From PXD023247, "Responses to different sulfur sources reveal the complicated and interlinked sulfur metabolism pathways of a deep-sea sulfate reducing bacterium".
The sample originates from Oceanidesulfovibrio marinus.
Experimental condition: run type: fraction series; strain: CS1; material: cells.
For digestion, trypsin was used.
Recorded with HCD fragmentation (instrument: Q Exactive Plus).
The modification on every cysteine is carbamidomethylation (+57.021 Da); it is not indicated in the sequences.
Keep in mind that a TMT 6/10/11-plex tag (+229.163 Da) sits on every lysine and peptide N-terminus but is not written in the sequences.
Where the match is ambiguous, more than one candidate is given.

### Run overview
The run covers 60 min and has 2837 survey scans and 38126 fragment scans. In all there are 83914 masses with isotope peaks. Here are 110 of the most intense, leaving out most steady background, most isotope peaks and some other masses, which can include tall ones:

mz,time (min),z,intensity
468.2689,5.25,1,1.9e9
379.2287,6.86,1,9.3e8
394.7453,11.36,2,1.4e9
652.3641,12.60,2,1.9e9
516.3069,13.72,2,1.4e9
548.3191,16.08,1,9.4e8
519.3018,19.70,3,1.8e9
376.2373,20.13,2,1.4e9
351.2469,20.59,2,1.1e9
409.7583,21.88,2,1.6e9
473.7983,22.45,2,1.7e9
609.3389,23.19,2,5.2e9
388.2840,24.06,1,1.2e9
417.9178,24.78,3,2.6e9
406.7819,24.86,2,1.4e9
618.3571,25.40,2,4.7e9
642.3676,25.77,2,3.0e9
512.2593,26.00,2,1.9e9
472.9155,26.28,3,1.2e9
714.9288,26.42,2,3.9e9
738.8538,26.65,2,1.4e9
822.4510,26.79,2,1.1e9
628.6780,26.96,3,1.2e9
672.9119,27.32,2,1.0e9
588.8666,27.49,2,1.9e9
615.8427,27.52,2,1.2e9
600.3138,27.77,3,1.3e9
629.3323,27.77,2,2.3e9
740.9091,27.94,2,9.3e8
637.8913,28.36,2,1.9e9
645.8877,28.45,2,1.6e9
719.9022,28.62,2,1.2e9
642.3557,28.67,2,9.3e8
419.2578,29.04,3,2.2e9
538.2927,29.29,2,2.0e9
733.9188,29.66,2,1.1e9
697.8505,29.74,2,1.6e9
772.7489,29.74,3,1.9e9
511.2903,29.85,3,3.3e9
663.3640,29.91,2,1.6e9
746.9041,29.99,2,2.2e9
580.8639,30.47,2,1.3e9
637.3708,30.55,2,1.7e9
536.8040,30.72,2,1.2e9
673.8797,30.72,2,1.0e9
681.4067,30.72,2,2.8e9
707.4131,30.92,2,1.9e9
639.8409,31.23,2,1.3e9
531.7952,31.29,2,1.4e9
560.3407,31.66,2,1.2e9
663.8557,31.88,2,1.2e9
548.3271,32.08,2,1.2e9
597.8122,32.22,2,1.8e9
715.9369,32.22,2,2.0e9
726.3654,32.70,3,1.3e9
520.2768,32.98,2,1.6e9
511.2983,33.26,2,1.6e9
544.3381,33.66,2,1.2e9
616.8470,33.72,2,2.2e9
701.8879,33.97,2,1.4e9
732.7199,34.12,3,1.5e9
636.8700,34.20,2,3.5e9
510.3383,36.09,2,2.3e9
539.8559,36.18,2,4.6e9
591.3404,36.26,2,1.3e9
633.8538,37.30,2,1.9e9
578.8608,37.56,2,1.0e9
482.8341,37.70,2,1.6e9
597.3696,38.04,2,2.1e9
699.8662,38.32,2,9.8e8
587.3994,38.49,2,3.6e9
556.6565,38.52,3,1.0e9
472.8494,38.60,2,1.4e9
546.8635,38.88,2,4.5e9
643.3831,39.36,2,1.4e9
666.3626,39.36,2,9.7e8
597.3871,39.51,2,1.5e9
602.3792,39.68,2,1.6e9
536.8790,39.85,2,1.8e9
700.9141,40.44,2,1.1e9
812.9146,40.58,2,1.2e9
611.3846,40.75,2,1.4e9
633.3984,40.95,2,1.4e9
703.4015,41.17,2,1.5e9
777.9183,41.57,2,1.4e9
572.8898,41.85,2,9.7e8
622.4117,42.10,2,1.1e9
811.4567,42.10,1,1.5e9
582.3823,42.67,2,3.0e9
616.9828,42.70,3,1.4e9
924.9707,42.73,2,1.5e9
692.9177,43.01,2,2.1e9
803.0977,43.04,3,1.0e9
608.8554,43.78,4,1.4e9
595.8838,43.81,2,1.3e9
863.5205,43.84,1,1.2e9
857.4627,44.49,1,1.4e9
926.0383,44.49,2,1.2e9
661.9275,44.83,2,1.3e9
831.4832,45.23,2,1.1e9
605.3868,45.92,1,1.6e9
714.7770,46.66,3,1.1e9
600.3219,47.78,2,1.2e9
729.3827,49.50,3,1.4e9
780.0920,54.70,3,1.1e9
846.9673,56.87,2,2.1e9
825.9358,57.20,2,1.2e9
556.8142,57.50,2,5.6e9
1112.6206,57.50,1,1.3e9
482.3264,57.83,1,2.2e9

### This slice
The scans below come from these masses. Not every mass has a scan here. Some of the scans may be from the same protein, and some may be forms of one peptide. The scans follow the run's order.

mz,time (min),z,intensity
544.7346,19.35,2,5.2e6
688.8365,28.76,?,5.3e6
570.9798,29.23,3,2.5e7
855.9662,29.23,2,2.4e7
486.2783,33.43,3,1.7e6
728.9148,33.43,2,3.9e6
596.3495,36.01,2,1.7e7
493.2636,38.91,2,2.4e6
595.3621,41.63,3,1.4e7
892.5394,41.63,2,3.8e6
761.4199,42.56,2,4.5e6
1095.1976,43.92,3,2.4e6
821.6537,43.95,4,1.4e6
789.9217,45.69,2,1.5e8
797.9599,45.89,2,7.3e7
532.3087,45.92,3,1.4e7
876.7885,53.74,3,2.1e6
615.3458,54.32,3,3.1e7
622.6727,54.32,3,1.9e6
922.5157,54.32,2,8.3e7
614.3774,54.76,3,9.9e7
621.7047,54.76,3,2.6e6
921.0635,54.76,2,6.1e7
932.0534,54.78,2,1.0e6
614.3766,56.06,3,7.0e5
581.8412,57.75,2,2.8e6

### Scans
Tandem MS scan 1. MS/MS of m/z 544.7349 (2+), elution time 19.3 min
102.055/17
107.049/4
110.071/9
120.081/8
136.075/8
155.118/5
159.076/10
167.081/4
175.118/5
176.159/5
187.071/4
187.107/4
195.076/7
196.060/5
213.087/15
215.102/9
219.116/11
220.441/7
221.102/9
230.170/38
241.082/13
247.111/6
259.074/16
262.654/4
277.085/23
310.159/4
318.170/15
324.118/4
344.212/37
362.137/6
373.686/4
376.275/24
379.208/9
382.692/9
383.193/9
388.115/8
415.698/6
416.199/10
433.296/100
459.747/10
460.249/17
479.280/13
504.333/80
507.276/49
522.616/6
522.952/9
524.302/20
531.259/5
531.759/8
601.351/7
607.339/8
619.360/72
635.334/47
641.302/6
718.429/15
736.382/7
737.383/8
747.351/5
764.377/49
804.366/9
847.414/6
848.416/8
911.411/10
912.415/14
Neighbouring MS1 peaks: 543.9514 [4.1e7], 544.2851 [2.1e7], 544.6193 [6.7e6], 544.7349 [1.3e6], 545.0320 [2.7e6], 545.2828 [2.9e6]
Identified fragments: no assignments
Peptide candidates: no reliable match
Some peaks fit a peptide that may have been co-isolated: NYQEM[Oxidation]VDAGK (3+, m/z 543.62): y1 376.275, y2 433.296, y3 504.333, b2 507.276, y4 619.360, b3 635.334, y5 718.429, b4 764.377, b5 911.411

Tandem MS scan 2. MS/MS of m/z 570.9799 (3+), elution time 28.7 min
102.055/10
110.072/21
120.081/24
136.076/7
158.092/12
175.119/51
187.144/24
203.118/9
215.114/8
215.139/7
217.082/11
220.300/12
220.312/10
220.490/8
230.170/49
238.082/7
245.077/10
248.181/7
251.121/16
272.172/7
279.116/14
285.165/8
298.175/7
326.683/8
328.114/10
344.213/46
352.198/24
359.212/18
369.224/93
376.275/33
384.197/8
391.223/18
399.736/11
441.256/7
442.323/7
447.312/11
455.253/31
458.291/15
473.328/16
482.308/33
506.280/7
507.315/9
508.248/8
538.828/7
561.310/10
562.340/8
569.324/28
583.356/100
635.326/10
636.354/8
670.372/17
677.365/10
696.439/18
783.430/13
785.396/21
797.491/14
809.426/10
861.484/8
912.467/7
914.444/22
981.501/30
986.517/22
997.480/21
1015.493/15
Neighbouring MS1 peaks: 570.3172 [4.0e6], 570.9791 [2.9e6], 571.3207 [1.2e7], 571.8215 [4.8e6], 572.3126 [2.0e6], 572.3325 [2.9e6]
Identified fragments:
- E immonium, 102.055
- y1-NH3, 158.092
- y1, 175.119
- internal TI-CO, 187.144
- internal TI, 215.139
- internal TD, 217.082
- intact tag, 230.170
- internal DE, 245.077
- y2, 272.172
- b1, 344.213
- y3-NH3, 352.198
- y3, 369.224
- y8-NH3++, 455.253
- y4, 482.308
- b3, 569.324
- y5, 583.356
- b4, 670.372
- y6, 696.439
- b5, 785.396
- y7, 797.491
- b6, 914.444
- b7-H2O, 997.480
- b7, 1015.493
Peptide candidates:
#1 NPQTDETITLPPR (0.99)

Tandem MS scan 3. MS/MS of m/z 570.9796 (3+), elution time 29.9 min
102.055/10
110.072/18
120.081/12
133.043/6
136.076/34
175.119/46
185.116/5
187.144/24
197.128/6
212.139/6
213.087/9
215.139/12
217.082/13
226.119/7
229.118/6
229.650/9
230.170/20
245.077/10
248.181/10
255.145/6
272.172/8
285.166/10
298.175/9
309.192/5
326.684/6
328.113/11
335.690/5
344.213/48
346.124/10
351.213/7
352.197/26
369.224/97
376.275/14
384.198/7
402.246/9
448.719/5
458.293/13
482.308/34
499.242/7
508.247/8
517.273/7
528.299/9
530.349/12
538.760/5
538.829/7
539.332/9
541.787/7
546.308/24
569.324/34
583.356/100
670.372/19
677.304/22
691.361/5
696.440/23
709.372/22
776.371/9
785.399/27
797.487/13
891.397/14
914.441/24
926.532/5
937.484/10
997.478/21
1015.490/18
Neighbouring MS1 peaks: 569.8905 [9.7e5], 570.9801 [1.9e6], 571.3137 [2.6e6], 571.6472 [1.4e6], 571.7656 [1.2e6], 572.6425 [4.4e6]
The same precursor as scan 2. Recurring here: scan 2's b7, y1, y2, y3, y4, y5, y6 and y7.
Identified fragments:
- E immonium, 102.055
- y1, 175.119
- y3++, 185.116
- internal TI-CO, 187.144
- internal TI-H2O, 197.128
- internal TI, 215.139
- internal TD, 217.082
- internal PQ, 226.119
- intact tag, 230.170
- internal DE, 245.077
- y2-NH3, 255.145
- y2, 272.172
- internal TDE-H2O, 328.113
- b1, 344.213
- internal TDE, 346.124
- y3-H2O, 351.213
- y3-NH3, 352.197
- y3, 369.224
- y4, 482.308
- b3, 569.324
- y5, 583.356
- b4, 670.372
- y6, 696.440
- b5, 785.399
- y7, 797.487
- b6, 914.441
- y8, 926.532
- b7-H2O, 997.478
- b7, 1015.490
Peptide candidates:
#1 NPQTDETITLPPR (0.99)
Another precursor seems to contribute: ASASYLDVCDQVR (3+, m/z 571.62): y3 402.246, y4 517.273, b4 546.308, y5 677.304, b5 709.372, y6 776.371, y7 891.397, b7 937.484

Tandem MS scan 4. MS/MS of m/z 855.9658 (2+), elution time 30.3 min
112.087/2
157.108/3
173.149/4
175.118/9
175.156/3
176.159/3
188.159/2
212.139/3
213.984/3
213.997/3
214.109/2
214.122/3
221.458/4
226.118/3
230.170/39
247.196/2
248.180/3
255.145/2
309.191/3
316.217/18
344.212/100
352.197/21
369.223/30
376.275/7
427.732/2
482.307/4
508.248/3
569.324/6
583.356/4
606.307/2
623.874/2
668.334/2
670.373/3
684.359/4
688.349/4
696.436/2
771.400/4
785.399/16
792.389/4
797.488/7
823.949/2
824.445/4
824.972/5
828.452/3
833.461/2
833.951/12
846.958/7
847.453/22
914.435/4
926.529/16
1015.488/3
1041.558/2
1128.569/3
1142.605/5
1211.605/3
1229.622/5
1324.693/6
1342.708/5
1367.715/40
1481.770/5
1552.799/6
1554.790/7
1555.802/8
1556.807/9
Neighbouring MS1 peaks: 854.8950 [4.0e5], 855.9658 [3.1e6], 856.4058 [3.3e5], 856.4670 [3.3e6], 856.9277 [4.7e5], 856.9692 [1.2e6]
Same neutral mass as scan 3, at another charge and at about the same time. The peaks in common include that scan's b7, y1, y3, y4, y5, y6, y7 and y8.
Identified fragments:
- R-NH3 immonium, 112.087
- y1-H2O, 157.108
- y1, 175.118
- internal PQ, 226.118
- intact tag, 230.170
- y2-NH3, 255.145
- a1, 316.217
- b1, 344.212
- y3-NH3, 352.197
- y3, 369.223
- y4, 482.307
- b3, 569.324
- y5, 583.356
- b4, 670.373
- y12++, 684.359
- y6, 696.436
- b5, 785.399
- y7, 797.488
- prec-H2O++, 846.958
- prec-NH3++, 847.453
- b6, 914.435
- y8, 926.529
- b7, 1015.488
- y9, 1041.558
- b8, 1128.569
- y10, 1142.605
- b9-H2O, 1211.605
- b9, 1229.622
- b10-H2O, 1324.693
- b10, 1342.708
- y12, 1367.715
Peptide candidates:
#1 NPQTDETITLPPR (0.99)

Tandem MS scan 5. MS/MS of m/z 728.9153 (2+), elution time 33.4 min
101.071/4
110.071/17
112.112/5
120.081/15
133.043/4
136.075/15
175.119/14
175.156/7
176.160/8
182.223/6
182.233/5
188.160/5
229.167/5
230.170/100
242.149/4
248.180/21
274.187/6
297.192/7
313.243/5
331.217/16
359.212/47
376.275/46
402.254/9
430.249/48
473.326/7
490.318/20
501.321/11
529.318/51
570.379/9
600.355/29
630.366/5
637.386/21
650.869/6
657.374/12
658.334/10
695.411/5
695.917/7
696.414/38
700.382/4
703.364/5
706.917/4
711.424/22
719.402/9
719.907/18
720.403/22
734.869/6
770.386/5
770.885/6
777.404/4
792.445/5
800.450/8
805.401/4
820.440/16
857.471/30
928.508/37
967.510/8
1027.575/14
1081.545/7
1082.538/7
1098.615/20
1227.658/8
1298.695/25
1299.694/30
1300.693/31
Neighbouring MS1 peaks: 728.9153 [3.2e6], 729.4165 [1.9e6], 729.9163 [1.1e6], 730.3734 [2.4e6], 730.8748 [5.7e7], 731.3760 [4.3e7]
Identified fragments:
- F immonium, 120.081
- Y immonium, 136.075
- intact tag, 230.170
- internal AVA, 242.149
- a1, 331.217
- b1, 359.212
- y1, 376.275
- a2, 402.254
- b2, 430.249
- y2, 490.318
- a3, 501.321
- b3, 529.318
- b4, 600.355
- y3, 637.386
- b5, 657.374
- prec-H2O++, 719.907
- prec-NH3++, 720.403
- a6, 792.445
- y4, 800.450
- b6, 820.440
- y5, 857.471
- y6, 928.508
- b7, 967.510
- y7, 1027.575
- b8, 1081.545
- y8, 1098.615
Peptide candidates:
#1 EAVAGYFNK (0.99)

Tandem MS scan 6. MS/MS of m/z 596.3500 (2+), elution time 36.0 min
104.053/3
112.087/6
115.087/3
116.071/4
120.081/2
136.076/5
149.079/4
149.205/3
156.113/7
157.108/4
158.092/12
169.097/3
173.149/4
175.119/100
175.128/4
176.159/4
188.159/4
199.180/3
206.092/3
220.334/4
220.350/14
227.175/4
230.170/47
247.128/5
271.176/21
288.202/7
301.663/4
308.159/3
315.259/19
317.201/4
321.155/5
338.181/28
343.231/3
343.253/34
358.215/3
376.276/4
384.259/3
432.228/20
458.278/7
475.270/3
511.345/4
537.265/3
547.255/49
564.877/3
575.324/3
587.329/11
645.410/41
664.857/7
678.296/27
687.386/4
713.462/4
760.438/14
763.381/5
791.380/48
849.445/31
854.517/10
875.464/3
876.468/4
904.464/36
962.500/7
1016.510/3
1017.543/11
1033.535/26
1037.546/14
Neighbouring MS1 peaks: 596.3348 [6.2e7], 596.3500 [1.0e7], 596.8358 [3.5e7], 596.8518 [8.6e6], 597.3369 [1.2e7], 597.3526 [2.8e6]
Identified fragments:
- R-NH3 immonium, 112.087
- Y immonium, 136.076
- y1-H2O, 157.108
- y1-NH3, 158.092
- y1, 175.119
- intact tag, 230.170
- a1, 315.259
- y2-NH3, 321.155
- y2, 338.181
- b1, 343.253
- b3, 511.345
- y7, 849.445
- b6, 854.517
Peptide candidates:
#1 LPAITEYR (0.95)
Another precursor seems to contribute: SDDMLIIR (2+, m/z 596.33): y2 288.202, b2 432.228, b3 547.255, y5 645.410, b4 678.296, y6 760.438, b5 791.380, y7 875.464, b6 904.464, b7 1017.543

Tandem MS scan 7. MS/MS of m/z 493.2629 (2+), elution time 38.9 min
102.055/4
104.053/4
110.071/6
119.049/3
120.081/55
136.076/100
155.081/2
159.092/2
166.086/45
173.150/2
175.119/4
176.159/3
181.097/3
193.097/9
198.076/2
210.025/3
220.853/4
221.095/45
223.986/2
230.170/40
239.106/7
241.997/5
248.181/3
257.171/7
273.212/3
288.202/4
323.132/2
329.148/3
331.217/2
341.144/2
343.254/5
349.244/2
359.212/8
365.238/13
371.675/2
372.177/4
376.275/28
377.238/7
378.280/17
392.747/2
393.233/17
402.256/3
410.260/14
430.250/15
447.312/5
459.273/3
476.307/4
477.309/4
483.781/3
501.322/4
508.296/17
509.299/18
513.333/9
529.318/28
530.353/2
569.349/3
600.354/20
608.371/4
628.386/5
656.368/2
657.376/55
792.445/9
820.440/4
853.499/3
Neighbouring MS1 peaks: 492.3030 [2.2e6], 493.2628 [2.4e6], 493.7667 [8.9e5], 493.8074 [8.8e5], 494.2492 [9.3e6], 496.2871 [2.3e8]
Relative to scan 5, the neutral mass is about 471.30 Da lighter. The peaks in common include scan 5's b1, b2, b3, b4, b5 and b6. Shifted by that mass: scan 5's y3 to 166.086 (y1 here), y4 to 329.148 (y2 here).
Identified fragments:
- E immonium, 102.055
- F immonium, 120.081
- Y immonium, 136.076
- y1, 166.086
- intact tag, 230.170
- y2, 329.148
- a1, 331.217
- b1, 359.212
- a2, 402.256
- b2, 430.250
- a3, 501.322
- b3, 529.318
- b4, 600.354
- b5, 657.376
- a6, 792.445
- b6, 820.440
Peptide candidates:
#1 EAVAGYF (0.98)

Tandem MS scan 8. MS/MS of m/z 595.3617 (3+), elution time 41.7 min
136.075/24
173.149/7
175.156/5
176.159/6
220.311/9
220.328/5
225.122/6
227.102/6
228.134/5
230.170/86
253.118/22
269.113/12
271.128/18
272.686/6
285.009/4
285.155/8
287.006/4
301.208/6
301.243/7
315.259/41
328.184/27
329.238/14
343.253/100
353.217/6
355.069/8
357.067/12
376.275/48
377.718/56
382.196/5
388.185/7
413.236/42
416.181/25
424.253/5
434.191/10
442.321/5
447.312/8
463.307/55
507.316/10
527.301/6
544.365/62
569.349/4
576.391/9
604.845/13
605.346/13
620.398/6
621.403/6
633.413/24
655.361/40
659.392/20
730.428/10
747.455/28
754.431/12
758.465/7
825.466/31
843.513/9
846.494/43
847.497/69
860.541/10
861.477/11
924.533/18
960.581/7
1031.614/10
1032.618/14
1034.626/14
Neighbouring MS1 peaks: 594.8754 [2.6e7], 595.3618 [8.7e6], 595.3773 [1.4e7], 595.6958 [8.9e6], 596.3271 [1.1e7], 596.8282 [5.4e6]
Identified fragments:
- intact tag, 230.170
- internal LNG, 285.155
- b1, 301.208
- y1, 376.275
- y2, 463.307
- y8-NH3++, 507.316
- b3, 527.301
- y3, 576.391
- y4, 633.413
- b4, 655.361
- y5-NH3, 730.428
- y5, 747.455
- b5, 754.431
- b6, 825.466
- y6-NH3, 843.513
- y6, 860.541
- b7, 924.533
Peptide candidates:
#1 APEQVAVLNGLSK (0.99)

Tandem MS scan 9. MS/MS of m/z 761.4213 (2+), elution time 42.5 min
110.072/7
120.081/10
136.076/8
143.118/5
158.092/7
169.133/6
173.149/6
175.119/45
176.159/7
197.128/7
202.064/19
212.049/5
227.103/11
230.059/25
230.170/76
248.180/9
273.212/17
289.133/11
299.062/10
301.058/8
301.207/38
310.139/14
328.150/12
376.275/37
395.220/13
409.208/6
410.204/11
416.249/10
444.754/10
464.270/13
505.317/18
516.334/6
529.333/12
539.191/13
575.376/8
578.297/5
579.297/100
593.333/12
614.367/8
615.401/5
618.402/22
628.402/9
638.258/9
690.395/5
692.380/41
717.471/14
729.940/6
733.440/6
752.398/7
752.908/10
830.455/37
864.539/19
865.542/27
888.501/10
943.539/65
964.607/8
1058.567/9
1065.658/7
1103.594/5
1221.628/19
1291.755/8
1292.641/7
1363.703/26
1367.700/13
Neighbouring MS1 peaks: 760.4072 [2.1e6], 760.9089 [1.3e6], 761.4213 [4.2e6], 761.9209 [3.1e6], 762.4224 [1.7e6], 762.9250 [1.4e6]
Identified fragments:
- Y immonium, 136.076
- y1-NH3, 158.092
- internal PV-CO, 169.133
- y1, 175.119
- internal PV, 197.128
- intact tag, 230.170
- a1, 273.212
- y2-NH3, 289.133
- b1, 301.207
- b2, 464.270
- b3, 579.297
- b4, 692.380
- prec-NH3++, 752.908
- y7, 830.455
- b6, 888.501
- y8, 943.539
- y9, 1058.567
- b8, 1103.594
- y10, 1221.628
Peptide candidates:
#1 AYDIPVSQIMR (0.99)

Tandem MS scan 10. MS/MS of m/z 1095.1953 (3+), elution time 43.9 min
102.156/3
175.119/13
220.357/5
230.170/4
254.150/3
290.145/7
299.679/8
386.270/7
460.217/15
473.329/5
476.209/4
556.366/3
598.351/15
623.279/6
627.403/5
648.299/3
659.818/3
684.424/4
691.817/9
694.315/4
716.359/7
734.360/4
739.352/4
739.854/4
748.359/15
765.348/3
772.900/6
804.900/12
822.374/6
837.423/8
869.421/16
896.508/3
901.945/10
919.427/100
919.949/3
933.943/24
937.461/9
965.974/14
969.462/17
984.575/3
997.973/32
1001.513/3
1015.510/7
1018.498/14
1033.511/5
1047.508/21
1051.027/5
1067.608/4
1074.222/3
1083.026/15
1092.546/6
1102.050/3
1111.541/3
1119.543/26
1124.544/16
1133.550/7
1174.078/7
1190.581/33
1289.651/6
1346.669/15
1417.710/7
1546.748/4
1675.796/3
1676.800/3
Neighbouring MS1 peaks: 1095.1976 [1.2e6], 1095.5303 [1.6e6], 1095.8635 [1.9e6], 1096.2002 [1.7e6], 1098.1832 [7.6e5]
Identified fragments:
- y1, 175.119
- intact tag, 230.170
- internal VPG, 254.150
- y2, 290.145
- b3++, 299.679
- b1, 386.270
- y9++, 460.217
- y4, 476.209
- b3, 598.351
- y5, 623.279
- b9++, 648.299
- b10++, 691.817
- y6, 694.315
- b11-H2O++, 739.352
- b11-H2O++ isotope, 739.854
- b11++, 748.359
- y7, 765.348
- b12++, 804.900
- y8, 822.374
- b13++, 869.421
- y9, 919.427
- b14++, 933.943
- b15++, 969.462
- b16++, 997.973
- y10, 1018.498
- b17++, 1047.508
- b18++, 1083.026
- y11, 1119.543
- b19-H2O++, 1124.544
- b19++, 1133.550
- b20-H2O++, 1174.078
- y12, 1190.581
- y13, 1289.651
- y14, 1346.669
- y15, 1417.710
- y16, 1546.748
- y17, 1675.796
- y17 isotope, 1676.800
Peptide candidates:
#1 RPDSTTM[Oxidation]CTSLLEEAGVATVPGAAFGEDR (0.99)

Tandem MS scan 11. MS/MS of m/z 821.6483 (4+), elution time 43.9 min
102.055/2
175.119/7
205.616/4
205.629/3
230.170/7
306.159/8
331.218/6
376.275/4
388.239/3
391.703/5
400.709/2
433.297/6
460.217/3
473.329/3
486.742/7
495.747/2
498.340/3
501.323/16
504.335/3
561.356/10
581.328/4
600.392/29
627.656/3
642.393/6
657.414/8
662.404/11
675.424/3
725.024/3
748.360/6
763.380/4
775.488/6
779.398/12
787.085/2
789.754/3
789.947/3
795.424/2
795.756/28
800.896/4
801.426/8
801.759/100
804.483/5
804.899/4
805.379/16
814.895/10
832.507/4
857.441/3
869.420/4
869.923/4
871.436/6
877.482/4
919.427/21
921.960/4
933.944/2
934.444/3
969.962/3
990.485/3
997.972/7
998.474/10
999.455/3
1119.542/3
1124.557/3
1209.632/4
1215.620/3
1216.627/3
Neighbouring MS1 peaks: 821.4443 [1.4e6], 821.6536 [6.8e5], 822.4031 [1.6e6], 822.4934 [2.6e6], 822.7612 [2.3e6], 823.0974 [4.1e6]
Same neutral mass as scan 10, in a different charge state and at about the same time. Shared peaks include scan 10's b12++, b13++, b14++, b16++, y1, y9, y9++ and y11.
Identified fragments:
- E immonium, 102.055
- y1, 175.119
- intact tag, 230.170
- y9++, 460.217
- b3-NH3, 581.328
- b11++, 748.360
- b12++, 804.899
- b13++, 869.420
- b13++ isotope, 869.923
- y9, 919.427
- b14++, 933.944
- b14++ isotope, 934.444
- b16++, 997.972
- b16++ isotope, 998.474
- y11, 1119.542
Peptide candidates:
#1 RPDSTTM[Oxidation]CTSLLEEAGVATVPGAAFGEDR (0.90)

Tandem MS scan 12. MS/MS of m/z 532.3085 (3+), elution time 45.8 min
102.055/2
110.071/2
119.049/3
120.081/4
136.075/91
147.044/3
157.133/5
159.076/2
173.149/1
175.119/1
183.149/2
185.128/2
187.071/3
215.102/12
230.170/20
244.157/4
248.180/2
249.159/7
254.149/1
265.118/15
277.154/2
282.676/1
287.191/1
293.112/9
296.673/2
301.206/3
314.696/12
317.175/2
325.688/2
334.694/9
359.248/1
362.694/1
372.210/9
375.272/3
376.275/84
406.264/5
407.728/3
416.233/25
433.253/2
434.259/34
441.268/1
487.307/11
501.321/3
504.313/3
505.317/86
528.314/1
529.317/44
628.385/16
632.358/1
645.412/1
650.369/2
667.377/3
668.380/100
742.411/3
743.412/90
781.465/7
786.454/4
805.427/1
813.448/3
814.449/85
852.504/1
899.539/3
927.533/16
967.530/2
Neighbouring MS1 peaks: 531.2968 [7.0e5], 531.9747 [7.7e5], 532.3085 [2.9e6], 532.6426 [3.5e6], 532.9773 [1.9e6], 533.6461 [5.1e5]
Identified fragments:
- E immonium, 102.055
- Y immonium, 136.075
- internal AI-CO, 157.133
- internal DA-CO, 159.076
- internal AI, 185.128
- internal DA, 187.071
- internal VD, 215.102
- intact tag, 230.170
- y2-H2O++, 244.157
- internal IY-CO, 249.159
- internal YE-CO, 265.118
- internal IY, 277.154
- internal YE, 293.112
- b1, 301.206
- y3-H2O++, 325.688
- y3++, 334.694
- y1-NH3, 359.248
- y1, 376.275
- b2, 416.233
- y2-H2O, 487.307
- a3, 501.321
- y2, 505.317
- b3, 529.317
- b4, 628.385
- y3-H2O, 650.369
- y3, 668.380
- b5, 743.412
- y4, 781.465
- a6, 786.454
- b6, 814.449
- y5, 852.504
- a7, 899.539
- b7, 927.533
- y6, 967.530
Peptide candidates:
#1 ADIVDAIYEK (0.99)

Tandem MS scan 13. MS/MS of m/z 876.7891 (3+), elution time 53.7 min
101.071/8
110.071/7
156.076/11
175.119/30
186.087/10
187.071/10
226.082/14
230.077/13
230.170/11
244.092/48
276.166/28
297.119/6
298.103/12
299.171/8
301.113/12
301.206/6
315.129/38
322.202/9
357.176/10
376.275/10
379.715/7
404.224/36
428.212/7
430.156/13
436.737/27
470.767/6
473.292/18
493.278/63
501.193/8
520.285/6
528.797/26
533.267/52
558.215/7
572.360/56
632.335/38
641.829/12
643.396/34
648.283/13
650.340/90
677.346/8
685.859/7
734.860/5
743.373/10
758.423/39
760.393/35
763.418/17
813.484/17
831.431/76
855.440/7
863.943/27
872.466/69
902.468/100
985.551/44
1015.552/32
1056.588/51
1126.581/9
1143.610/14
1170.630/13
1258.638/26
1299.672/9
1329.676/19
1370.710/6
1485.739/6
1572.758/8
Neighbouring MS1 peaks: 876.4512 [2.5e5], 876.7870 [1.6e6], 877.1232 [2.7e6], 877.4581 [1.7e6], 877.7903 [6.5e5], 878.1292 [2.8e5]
Identified fragments:
- Q immonium, 101.071
- y1, 175.119
- internal AN, 186.087
- internal AD, 187.071
- internal NE-H2O, 226.082
- internal DN, 230.077
- intact tag, 230.170
- internal NE, 244.092
- y2, 276.166
- internal ANE-H2O, 297.119
- internal NLA, 299.171
- internal ADN, 301.113
- b1, 301.206
- internal ANE, 315.129
- internal DQL, 357.176
- y3, 404.224
- internal LANE, 428.212
- internal NEAD, 430.156
- b3, 473.292
- y4, 533.267
- b4, 572.360
- y5, 632.335
- b5, 643.396
- y6-NH3, 743.373
- b6, 758.423
- y6, 760.393
- y7, 831.431
- b7-NH3, 855.440
- b7, 872.466
- y8, 902.468
- b8, 985.551
- y9, 1015.552
- b9, 1056.588
- y10-NH3, 1126.581
- y10, 1143.610
- b10, 1170.630
- y11, 1258.638
- b11, 1299.672
- y12, 1329.676
- b12, 1370.710
- b13, 1485.739
- y14, 1572.758
Peptide candidates:
#1 ATAVADNLANEADQLAAQVEQTR (0.99)

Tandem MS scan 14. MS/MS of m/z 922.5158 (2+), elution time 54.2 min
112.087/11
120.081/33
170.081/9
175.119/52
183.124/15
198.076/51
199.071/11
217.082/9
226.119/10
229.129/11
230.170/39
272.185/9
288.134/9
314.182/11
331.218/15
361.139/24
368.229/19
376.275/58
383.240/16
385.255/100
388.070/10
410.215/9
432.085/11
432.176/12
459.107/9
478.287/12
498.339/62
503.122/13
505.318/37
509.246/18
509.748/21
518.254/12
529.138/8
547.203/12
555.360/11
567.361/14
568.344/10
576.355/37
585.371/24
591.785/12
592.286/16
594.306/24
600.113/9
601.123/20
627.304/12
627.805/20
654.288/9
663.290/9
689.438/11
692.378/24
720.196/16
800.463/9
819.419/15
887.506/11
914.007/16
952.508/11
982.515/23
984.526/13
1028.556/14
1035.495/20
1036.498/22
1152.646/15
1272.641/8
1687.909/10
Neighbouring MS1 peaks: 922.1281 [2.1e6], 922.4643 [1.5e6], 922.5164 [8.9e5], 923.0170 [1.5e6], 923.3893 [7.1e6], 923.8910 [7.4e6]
Identified fragments:
- F immonium, 120.081
- intact tag, 230.170
- b1, 331.218
- y1, 376.275
- b2, 478.287
- y2, 505.318
- b4, 692.378
- prec-NH3++, 914.007
- y8, 1152.646
Peptide candidates:
#1 TFVDSFLNSVEK (0.90)
Another precursor seems to contribute: GYGSPQSEFASEVLMDM[Oxidation]LAEK (3+, m/z 921.79): y3 576.355, b4 594.306, y4 689.438, b6 819.419, b8 1035.495

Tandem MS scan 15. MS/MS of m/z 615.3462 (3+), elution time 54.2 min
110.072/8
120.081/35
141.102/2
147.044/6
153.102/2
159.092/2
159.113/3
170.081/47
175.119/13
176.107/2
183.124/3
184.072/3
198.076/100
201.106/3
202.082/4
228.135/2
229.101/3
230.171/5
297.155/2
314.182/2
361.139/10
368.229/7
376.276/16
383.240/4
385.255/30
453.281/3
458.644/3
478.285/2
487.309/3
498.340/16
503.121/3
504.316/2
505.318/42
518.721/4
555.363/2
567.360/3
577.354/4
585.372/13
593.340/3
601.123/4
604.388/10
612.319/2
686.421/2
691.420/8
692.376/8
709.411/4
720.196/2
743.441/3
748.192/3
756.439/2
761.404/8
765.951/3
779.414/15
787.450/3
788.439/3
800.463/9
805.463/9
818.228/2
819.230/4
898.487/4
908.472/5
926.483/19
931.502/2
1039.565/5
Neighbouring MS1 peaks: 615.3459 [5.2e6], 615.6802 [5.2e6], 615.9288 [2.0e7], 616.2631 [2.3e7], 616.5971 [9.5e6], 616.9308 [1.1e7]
The same neutral mass as scan 14, at another charge and at about the same time. The peaks in common include that scan's b2, b4, y1 and y2.
Identified fragments:
- F immonium, 120.081
- intact tag, 230.171
- y1, 376.276
- b2, 478.285
- y2-H2O, 487.309
- y2, 505.318
- b3, 577.354
- y3, 604.388
- y4, 691.420
- b4, 692.376
- b5-H2O, 761.404
- b5, 779.414
- y5-H2O, 787.450
- y5-NH3, 788.439
- y5, 805.463
- a6, 898.487
- b6-H2O, 908.472
- b6, 926.483
- b7, 1039.565
Peptide candidates:
#1 TFVDSFLNSVEK (0.99)

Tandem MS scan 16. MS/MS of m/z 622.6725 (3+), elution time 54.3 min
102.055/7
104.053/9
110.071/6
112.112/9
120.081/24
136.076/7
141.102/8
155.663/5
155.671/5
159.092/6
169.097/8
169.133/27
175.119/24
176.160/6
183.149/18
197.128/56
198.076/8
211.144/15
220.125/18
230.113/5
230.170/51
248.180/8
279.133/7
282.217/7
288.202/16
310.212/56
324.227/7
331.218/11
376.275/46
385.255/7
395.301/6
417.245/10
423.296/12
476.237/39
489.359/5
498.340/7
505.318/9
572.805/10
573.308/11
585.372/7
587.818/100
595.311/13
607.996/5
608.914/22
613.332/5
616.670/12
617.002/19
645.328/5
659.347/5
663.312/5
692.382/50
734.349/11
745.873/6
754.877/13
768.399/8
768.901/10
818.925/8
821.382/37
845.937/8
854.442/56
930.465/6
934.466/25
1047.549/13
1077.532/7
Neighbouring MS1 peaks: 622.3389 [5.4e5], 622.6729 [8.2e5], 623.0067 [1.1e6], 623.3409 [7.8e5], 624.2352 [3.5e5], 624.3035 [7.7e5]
Identified fragments: no assignments
Peptide candidates: not identified

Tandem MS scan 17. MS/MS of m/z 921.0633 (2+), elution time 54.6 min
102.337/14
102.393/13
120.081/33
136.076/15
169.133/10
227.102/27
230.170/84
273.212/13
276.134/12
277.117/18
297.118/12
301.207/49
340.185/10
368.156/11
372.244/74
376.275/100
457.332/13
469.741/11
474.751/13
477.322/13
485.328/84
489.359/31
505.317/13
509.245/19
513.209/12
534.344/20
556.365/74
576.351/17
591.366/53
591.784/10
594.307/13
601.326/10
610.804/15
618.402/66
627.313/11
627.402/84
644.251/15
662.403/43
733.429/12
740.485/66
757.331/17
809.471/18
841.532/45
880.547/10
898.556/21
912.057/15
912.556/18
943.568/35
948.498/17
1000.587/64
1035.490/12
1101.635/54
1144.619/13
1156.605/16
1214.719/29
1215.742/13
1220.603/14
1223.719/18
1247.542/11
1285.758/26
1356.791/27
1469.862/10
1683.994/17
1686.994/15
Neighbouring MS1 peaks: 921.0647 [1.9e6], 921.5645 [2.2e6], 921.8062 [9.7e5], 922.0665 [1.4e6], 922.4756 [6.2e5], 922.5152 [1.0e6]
Identified fragments:
- intact tag, 230.170
- a1, 273.212
- b1, 301.207
- b2, 372.244
- y1, 376.275
- a3, 457.332
- b3, 485.328
- y2, 489.359
- b4, 556.365
- y3, 618.402
- b5, 627.402
- y4, 733.429
- b6, 740.485
- b7, 841.532
- b8-H2O, 880.547
- b8, 898.556
- prec-H2O++, 912.057
- prec-H2O++ isotope, 912.556
- y6, 943.568
- y7, 1000.587
- y8, 1101.635
- y9, 1214.719
- b11, 1223.719
- y10, 1285.758
- y11, 1356.791
Peptide candidates:
#1 AAIAALTGPLDELK (0.99)

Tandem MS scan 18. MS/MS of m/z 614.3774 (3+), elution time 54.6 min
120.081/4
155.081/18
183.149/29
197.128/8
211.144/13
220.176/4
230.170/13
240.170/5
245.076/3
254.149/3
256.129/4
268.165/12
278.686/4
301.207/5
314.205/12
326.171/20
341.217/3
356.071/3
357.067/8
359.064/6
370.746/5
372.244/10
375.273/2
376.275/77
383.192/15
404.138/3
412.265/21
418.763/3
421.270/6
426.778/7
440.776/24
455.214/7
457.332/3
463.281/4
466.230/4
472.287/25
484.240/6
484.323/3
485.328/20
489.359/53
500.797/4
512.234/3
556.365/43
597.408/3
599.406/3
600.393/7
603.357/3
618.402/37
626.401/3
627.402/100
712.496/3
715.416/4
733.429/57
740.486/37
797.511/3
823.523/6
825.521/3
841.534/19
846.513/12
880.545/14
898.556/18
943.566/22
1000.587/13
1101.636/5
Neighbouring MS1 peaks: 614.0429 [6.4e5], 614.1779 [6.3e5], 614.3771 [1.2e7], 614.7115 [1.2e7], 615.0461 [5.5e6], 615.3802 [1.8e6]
The same neutral mass as scan 17, in a different charge state and at about the same time. The peaks in common include scan 17's b8, y1, y2, y3, y4, y6, y7 and y8.
Identified fragments:
- internal GP, 155.081
- internal PL-CO, 183.149
- internal PL, 211.144
- intact tag, 230.170
- internal DE, 245.076
- internal TGP, 256.129
- internal GPL, 268.165
- b1, 301.207
- internal PLD, 326.171
- b2, 372.244
- y1, 376.275
- internal GPLD, 383.192
- internal PLDE, 455.214
- a3, 457.332
- y6-H2O++, 463.281
- y6++, 472.287
- b3, 485.328
- y2, 489.359
- y7++, 500.797
- b4, 556.365
- a5, 599.406
- y3-H2O, 600.393
- y3, 618.402
- b5, 627.402
- a6, 712.496
- y4-H2O, 715.416
- y4, 733.429
- b6, 740.486
- b7-H2O, 823.523
- b7, 841.534
- y5, 846.513
- b8-H2O, 880.545
- b8, 898.556
- y6, 943.566
- y7, 1000.587
- y8, 1101.636
Peptide candidates:
#1 AAIAALTGPLDELK (0.99)

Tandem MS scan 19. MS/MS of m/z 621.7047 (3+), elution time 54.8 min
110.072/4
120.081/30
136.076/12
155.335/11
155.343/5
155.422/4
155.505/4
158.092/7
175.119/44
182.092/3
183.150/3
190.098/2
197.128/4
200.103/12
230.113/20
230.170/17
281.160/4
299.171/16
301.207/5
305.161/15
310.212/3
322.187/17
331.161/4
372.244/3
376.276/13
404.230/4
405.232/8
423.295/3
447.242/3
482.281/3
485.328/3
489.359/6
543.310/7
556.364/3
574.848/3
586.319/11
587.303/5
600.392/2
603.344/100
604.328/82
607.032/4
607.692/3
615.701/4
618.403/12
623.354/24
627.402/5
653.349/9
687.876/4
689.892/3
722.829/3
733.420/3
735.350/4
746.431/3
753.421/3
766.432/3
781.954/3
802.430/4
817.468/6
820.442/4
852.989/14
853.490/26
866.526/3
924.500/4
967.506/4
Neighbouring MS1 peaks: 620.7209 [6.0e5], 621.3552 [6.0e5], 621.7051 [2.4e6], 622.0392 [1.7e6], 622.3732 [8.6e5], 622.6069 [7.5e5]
Identified fragments:
- intact tag, 230.170
- b1, 301.207
- b2, 372.244
- y1, 376.276
- b3, 485.328
- y2, 489.359
- b4, 556.364
- y3-H2O, 600.392
- prec-H2O+++, 615.701
- y3, 618.403
- b5, 627.402
- y11++, 689.892
- y12++, 746.431
- y13++, 781.954
Peptide candidates:
#1 AAIAALTGPLDELK and a sodium ion in place of a proton (+21.982 Da), position not fixed by the fragments (0.40)

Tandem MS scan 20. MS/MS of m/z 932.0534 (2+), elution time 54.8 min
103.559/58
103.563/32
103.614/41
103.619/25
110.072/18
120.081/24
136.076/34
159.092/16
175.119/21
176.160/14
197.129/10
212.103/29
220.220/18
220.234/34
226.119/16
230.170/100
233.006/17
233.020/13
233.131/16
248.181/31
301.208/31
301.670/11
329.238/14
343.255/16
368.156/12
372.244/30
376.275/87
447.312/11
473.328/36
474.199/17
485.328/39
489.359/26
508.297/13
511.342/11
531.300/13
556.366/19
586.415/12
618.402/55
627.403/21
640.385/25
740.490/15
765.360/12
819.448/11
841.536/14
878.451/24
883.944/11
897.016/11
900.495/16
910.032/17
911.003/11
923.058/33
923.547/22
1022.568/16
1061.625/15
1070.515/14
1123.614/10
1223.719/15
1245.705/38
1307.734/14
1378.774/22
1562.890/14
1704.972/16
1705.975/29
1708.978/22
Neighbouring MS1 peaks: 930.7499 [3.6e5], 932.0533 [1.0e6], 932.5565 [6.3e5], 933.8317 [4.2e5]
Compared with scan 17, this peptide measures about 21.98 Da heavier. The peaks in common include that scan's b3, b4, b5, b6, b7, y1, y2 and y3. Moved by the same mass: that scan's b11 to 1245.705, y7 to 1022.568, y8 to 1123.614, y10 to 1307.734, y11 to 1378.774.
Identified fragments:
- intact tag, 230.170
- b1, 301.208
- b2, 372.244
- y1, 376.275
- b3, 485.328
- y2, 489.359
- b4, 556.366
- y3, 618.402
- b5, 627.403
- b6, 740.490
- b7, 841.536
- prec-NH3++, 923.547
- y7, 1022.568
- y8, 1123.614
- b11, 1245.705
- y10, 1307.734
- y11, 1378.774
- y13, 1562.890
Peptide candidates:
#1 AAIAALTGPLDELK with a sodium ion in place of a proton (+21.982 Da) (unlocalised) (0.90)

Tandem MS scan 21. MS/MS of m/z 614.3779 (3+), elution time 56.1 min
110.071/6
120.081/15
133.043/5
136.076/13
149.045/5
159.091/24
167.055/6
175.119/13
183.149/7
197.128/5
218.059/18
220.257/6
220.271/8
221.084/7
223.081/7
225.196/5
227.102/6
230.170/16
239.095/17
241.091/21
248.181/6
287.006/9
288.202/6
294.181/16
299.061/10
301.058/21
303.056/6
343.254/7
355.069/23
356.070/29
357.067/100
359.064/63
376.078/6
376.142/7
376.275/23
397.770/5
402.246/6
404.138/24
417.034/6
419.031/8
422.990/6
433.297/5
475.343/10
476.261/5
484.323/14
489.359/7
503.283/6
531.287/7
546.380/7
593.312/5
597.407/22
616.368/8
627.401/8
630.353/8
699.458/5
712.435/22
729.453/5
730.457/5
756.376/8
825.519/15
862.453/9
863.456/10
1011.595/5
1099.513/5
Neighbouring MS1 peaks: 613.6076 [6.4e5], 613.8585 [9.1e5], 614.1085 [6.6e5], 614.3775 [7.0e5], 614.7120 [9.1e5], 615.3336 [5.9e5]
Same neutral mass as scan 17, in a different charge state. The peaks in common include scan 17's b5, y1 and y2.
Identified fragments:
- intact tag, 230.170
- y1, 376.275
- y2, 489.359
- b5, 627.401
Peptide candidates:
#1 AAIAALTGPLDELK (0.60)
Another precursor seems to contribute: DFTYIDDIVEGVAR (3+, m/z 614.66): y1 175.119, y4 402.246, y5 531.287, b3 593.312, y6 630.353, b4 756.376, b7 1099.513

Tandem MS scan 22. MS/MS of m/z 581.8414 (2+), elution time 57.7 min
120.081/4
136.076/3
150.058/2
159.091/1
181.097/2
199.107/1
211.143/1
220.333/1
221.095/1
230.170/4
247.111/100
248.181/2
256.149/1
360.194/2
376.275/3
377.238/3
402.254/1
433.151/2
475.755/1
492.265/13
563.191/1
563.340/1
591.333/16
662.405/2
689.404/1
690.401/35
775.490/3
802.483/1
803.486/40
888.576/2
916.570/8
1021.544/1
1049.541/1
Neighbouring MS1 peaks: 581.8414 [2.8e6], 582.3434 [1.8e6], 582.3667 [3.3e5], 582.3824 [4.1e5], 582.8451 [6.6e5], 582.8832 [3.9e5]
Identified fragments:
- F immonium, 120.081
- y1, 150.058
- internal LP, 211.143
- intact tag, 230.170
- y2, 247.111
- y3, 360.194
- b1, 377.238
- b2, 492.265
- a3, 563.340
- b3, 591.333
- a4, 662.405
- b4, 690.401
- a5, 775.490
- b5, 803.486
- a6, 888.576
- b6, 916.570
Peptide candidates:
#1 FDVVLLPM (0.99)

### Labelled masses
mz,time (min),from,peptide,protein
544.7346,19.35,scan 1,unassigned,-
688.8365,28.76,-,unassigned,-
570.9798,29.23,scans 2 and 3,NPQTDETITLPPR,Integration host factor subunit alpha (A0A6P1ZKF7)
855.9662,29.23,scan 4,NPQTDETITLPPR,Integration host factor subunit alpha (A0A6P1ZKF7)
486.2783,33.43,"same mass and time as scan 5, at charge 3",EAVAGYFNK,Pyridoxal phosphate-dependent aminotransferase (A0ABX6NHG1)
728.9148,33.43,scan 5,EAVAGYFNK,Pyridoxal phosphate-dependent aminotransferase (A0ABX6NHG1)
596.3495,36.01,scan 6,LPAITEYR,Glycosyltransferase family 1 protein (A0ABX6NJI3)
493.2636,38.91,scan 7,EAVAGYF,Pyridoxal phosphate-dependent aminotransferase (A0ABX6NHG1)
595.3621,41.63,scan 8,APEQVAVLNGLSK,Pyridoxal phosphate-dependent aminotransferase (A0ABX6NHG1)
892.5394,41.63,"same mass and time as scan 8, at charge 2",APEQVAVLNGLSK,Pyridoxal phosphate-dependent aminotransferase (A0ABX6NHG1)
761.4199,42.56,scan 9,AYDIPVSQIMR,Heterodisulfide reductase subunit C (A0A6P1ZB23)
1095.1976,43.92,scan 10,RPDSTTM[Oxidation]CTSLLEEAGVATVPGAAFGEDR,Pyridoxal phosphate-dependent aminotransferase (A0ABX6NHG1)
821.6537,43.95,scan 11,RPDSTTM[Oxidation]CTSLLEEAGVATVPGAAFGEDR,Pyridoxal phosphate-dependent aminotransferase (A0ABX6NHG1)
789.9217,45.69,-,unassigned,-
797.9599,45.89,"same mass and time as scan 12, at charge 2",ADIVDAIYEK,Integration host factor subunit alpha (A0A6P1ZKF7)
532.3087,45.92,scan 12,ADIVDAIYEK,Integration host factor subunit alpha (A0A6P1ZKF7)
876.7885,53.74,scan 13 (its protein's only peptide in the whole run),ATAVADNLANEADQLAAQVEQTR,Chemotaxis protein (A0A6P1ZGZ8) (rests on one peptide)
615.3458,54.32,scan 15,TFVDSFLNSVEK,Heterodisulfide reductase subunit C (A0A6P1ZB23)
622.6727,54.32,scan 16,unassigned,-
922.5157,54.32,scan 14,TFVDSFLNSVEK,Heterodisulfide reductase subunit C (A0A6P1ZB23)
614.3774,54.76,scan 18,AAIAALTGPLDELK,Pyridoxal phosphate-dependent aminotransferase (A0ABX6NHG1)
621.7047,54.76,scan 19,AAIAALTGPLDELK with a sodium ion in place of a proton (+21.982 Da) (unlocalised) (only a guess),"Pyridoxal phosphate-dependent aminotransferase (A0ABX6NHG1), if the peptide is right"
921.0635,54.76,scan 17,AAIAALTGPLDELK,Pyridoxal phosphate-dependent aminotransferase (A0ABX6NHG1)
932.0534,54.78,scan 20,AAIAALTGPLDELK with a sodium ion in place of a proton (+21.982 Da); the site is not settled,Pyridoxal phosphate-dependent aminotransferase (A0ABX6NHG1)
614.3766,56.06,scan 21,AAIAALTGPLDELK (uncertain),"Pyridoxal phosphate-dependent aminotransferase (A0ABX6NHG1), if the peptide is right"
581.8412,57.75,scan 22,FDVVLLPM,Glycosyltransferase family 1 protein (A0ABX6NJI3)

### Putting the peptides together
- Scans 2, 3, 4 and 12: 2 peptides of Integration host factor subunit alpha (DQK91_03770, A0A6P1ZKF7). These scans cover residues 9-18 and 67-79 of its 97 residues.
- Scans 5, 7, 8, 10, 11, 17, 18 and 20: 5 peptides of Pyridoxal phosphate-dependent aminotransferase (E8L03_14165, A0ABX6NHG1). These scans cover residues 74-82, 225-237, 277-290 and 336-364 of its 391 residues. Scans 19 and 21 may belong here too.
- Scans 6 and 22: 2 peptides of Glycosyltransferase family 1 protein (E8L03_13040, A0ABX6NJI3). These scans cover residues 301-308 and 337-344 of its 400 residues.
- Scans 9, 14 and 15: 2 peptides of Heterodisulfide reductase subunit C (DQK91_21710, A0A6P1ZB23). These scans cover residues 44-54 and 113-124 of its 185 residues.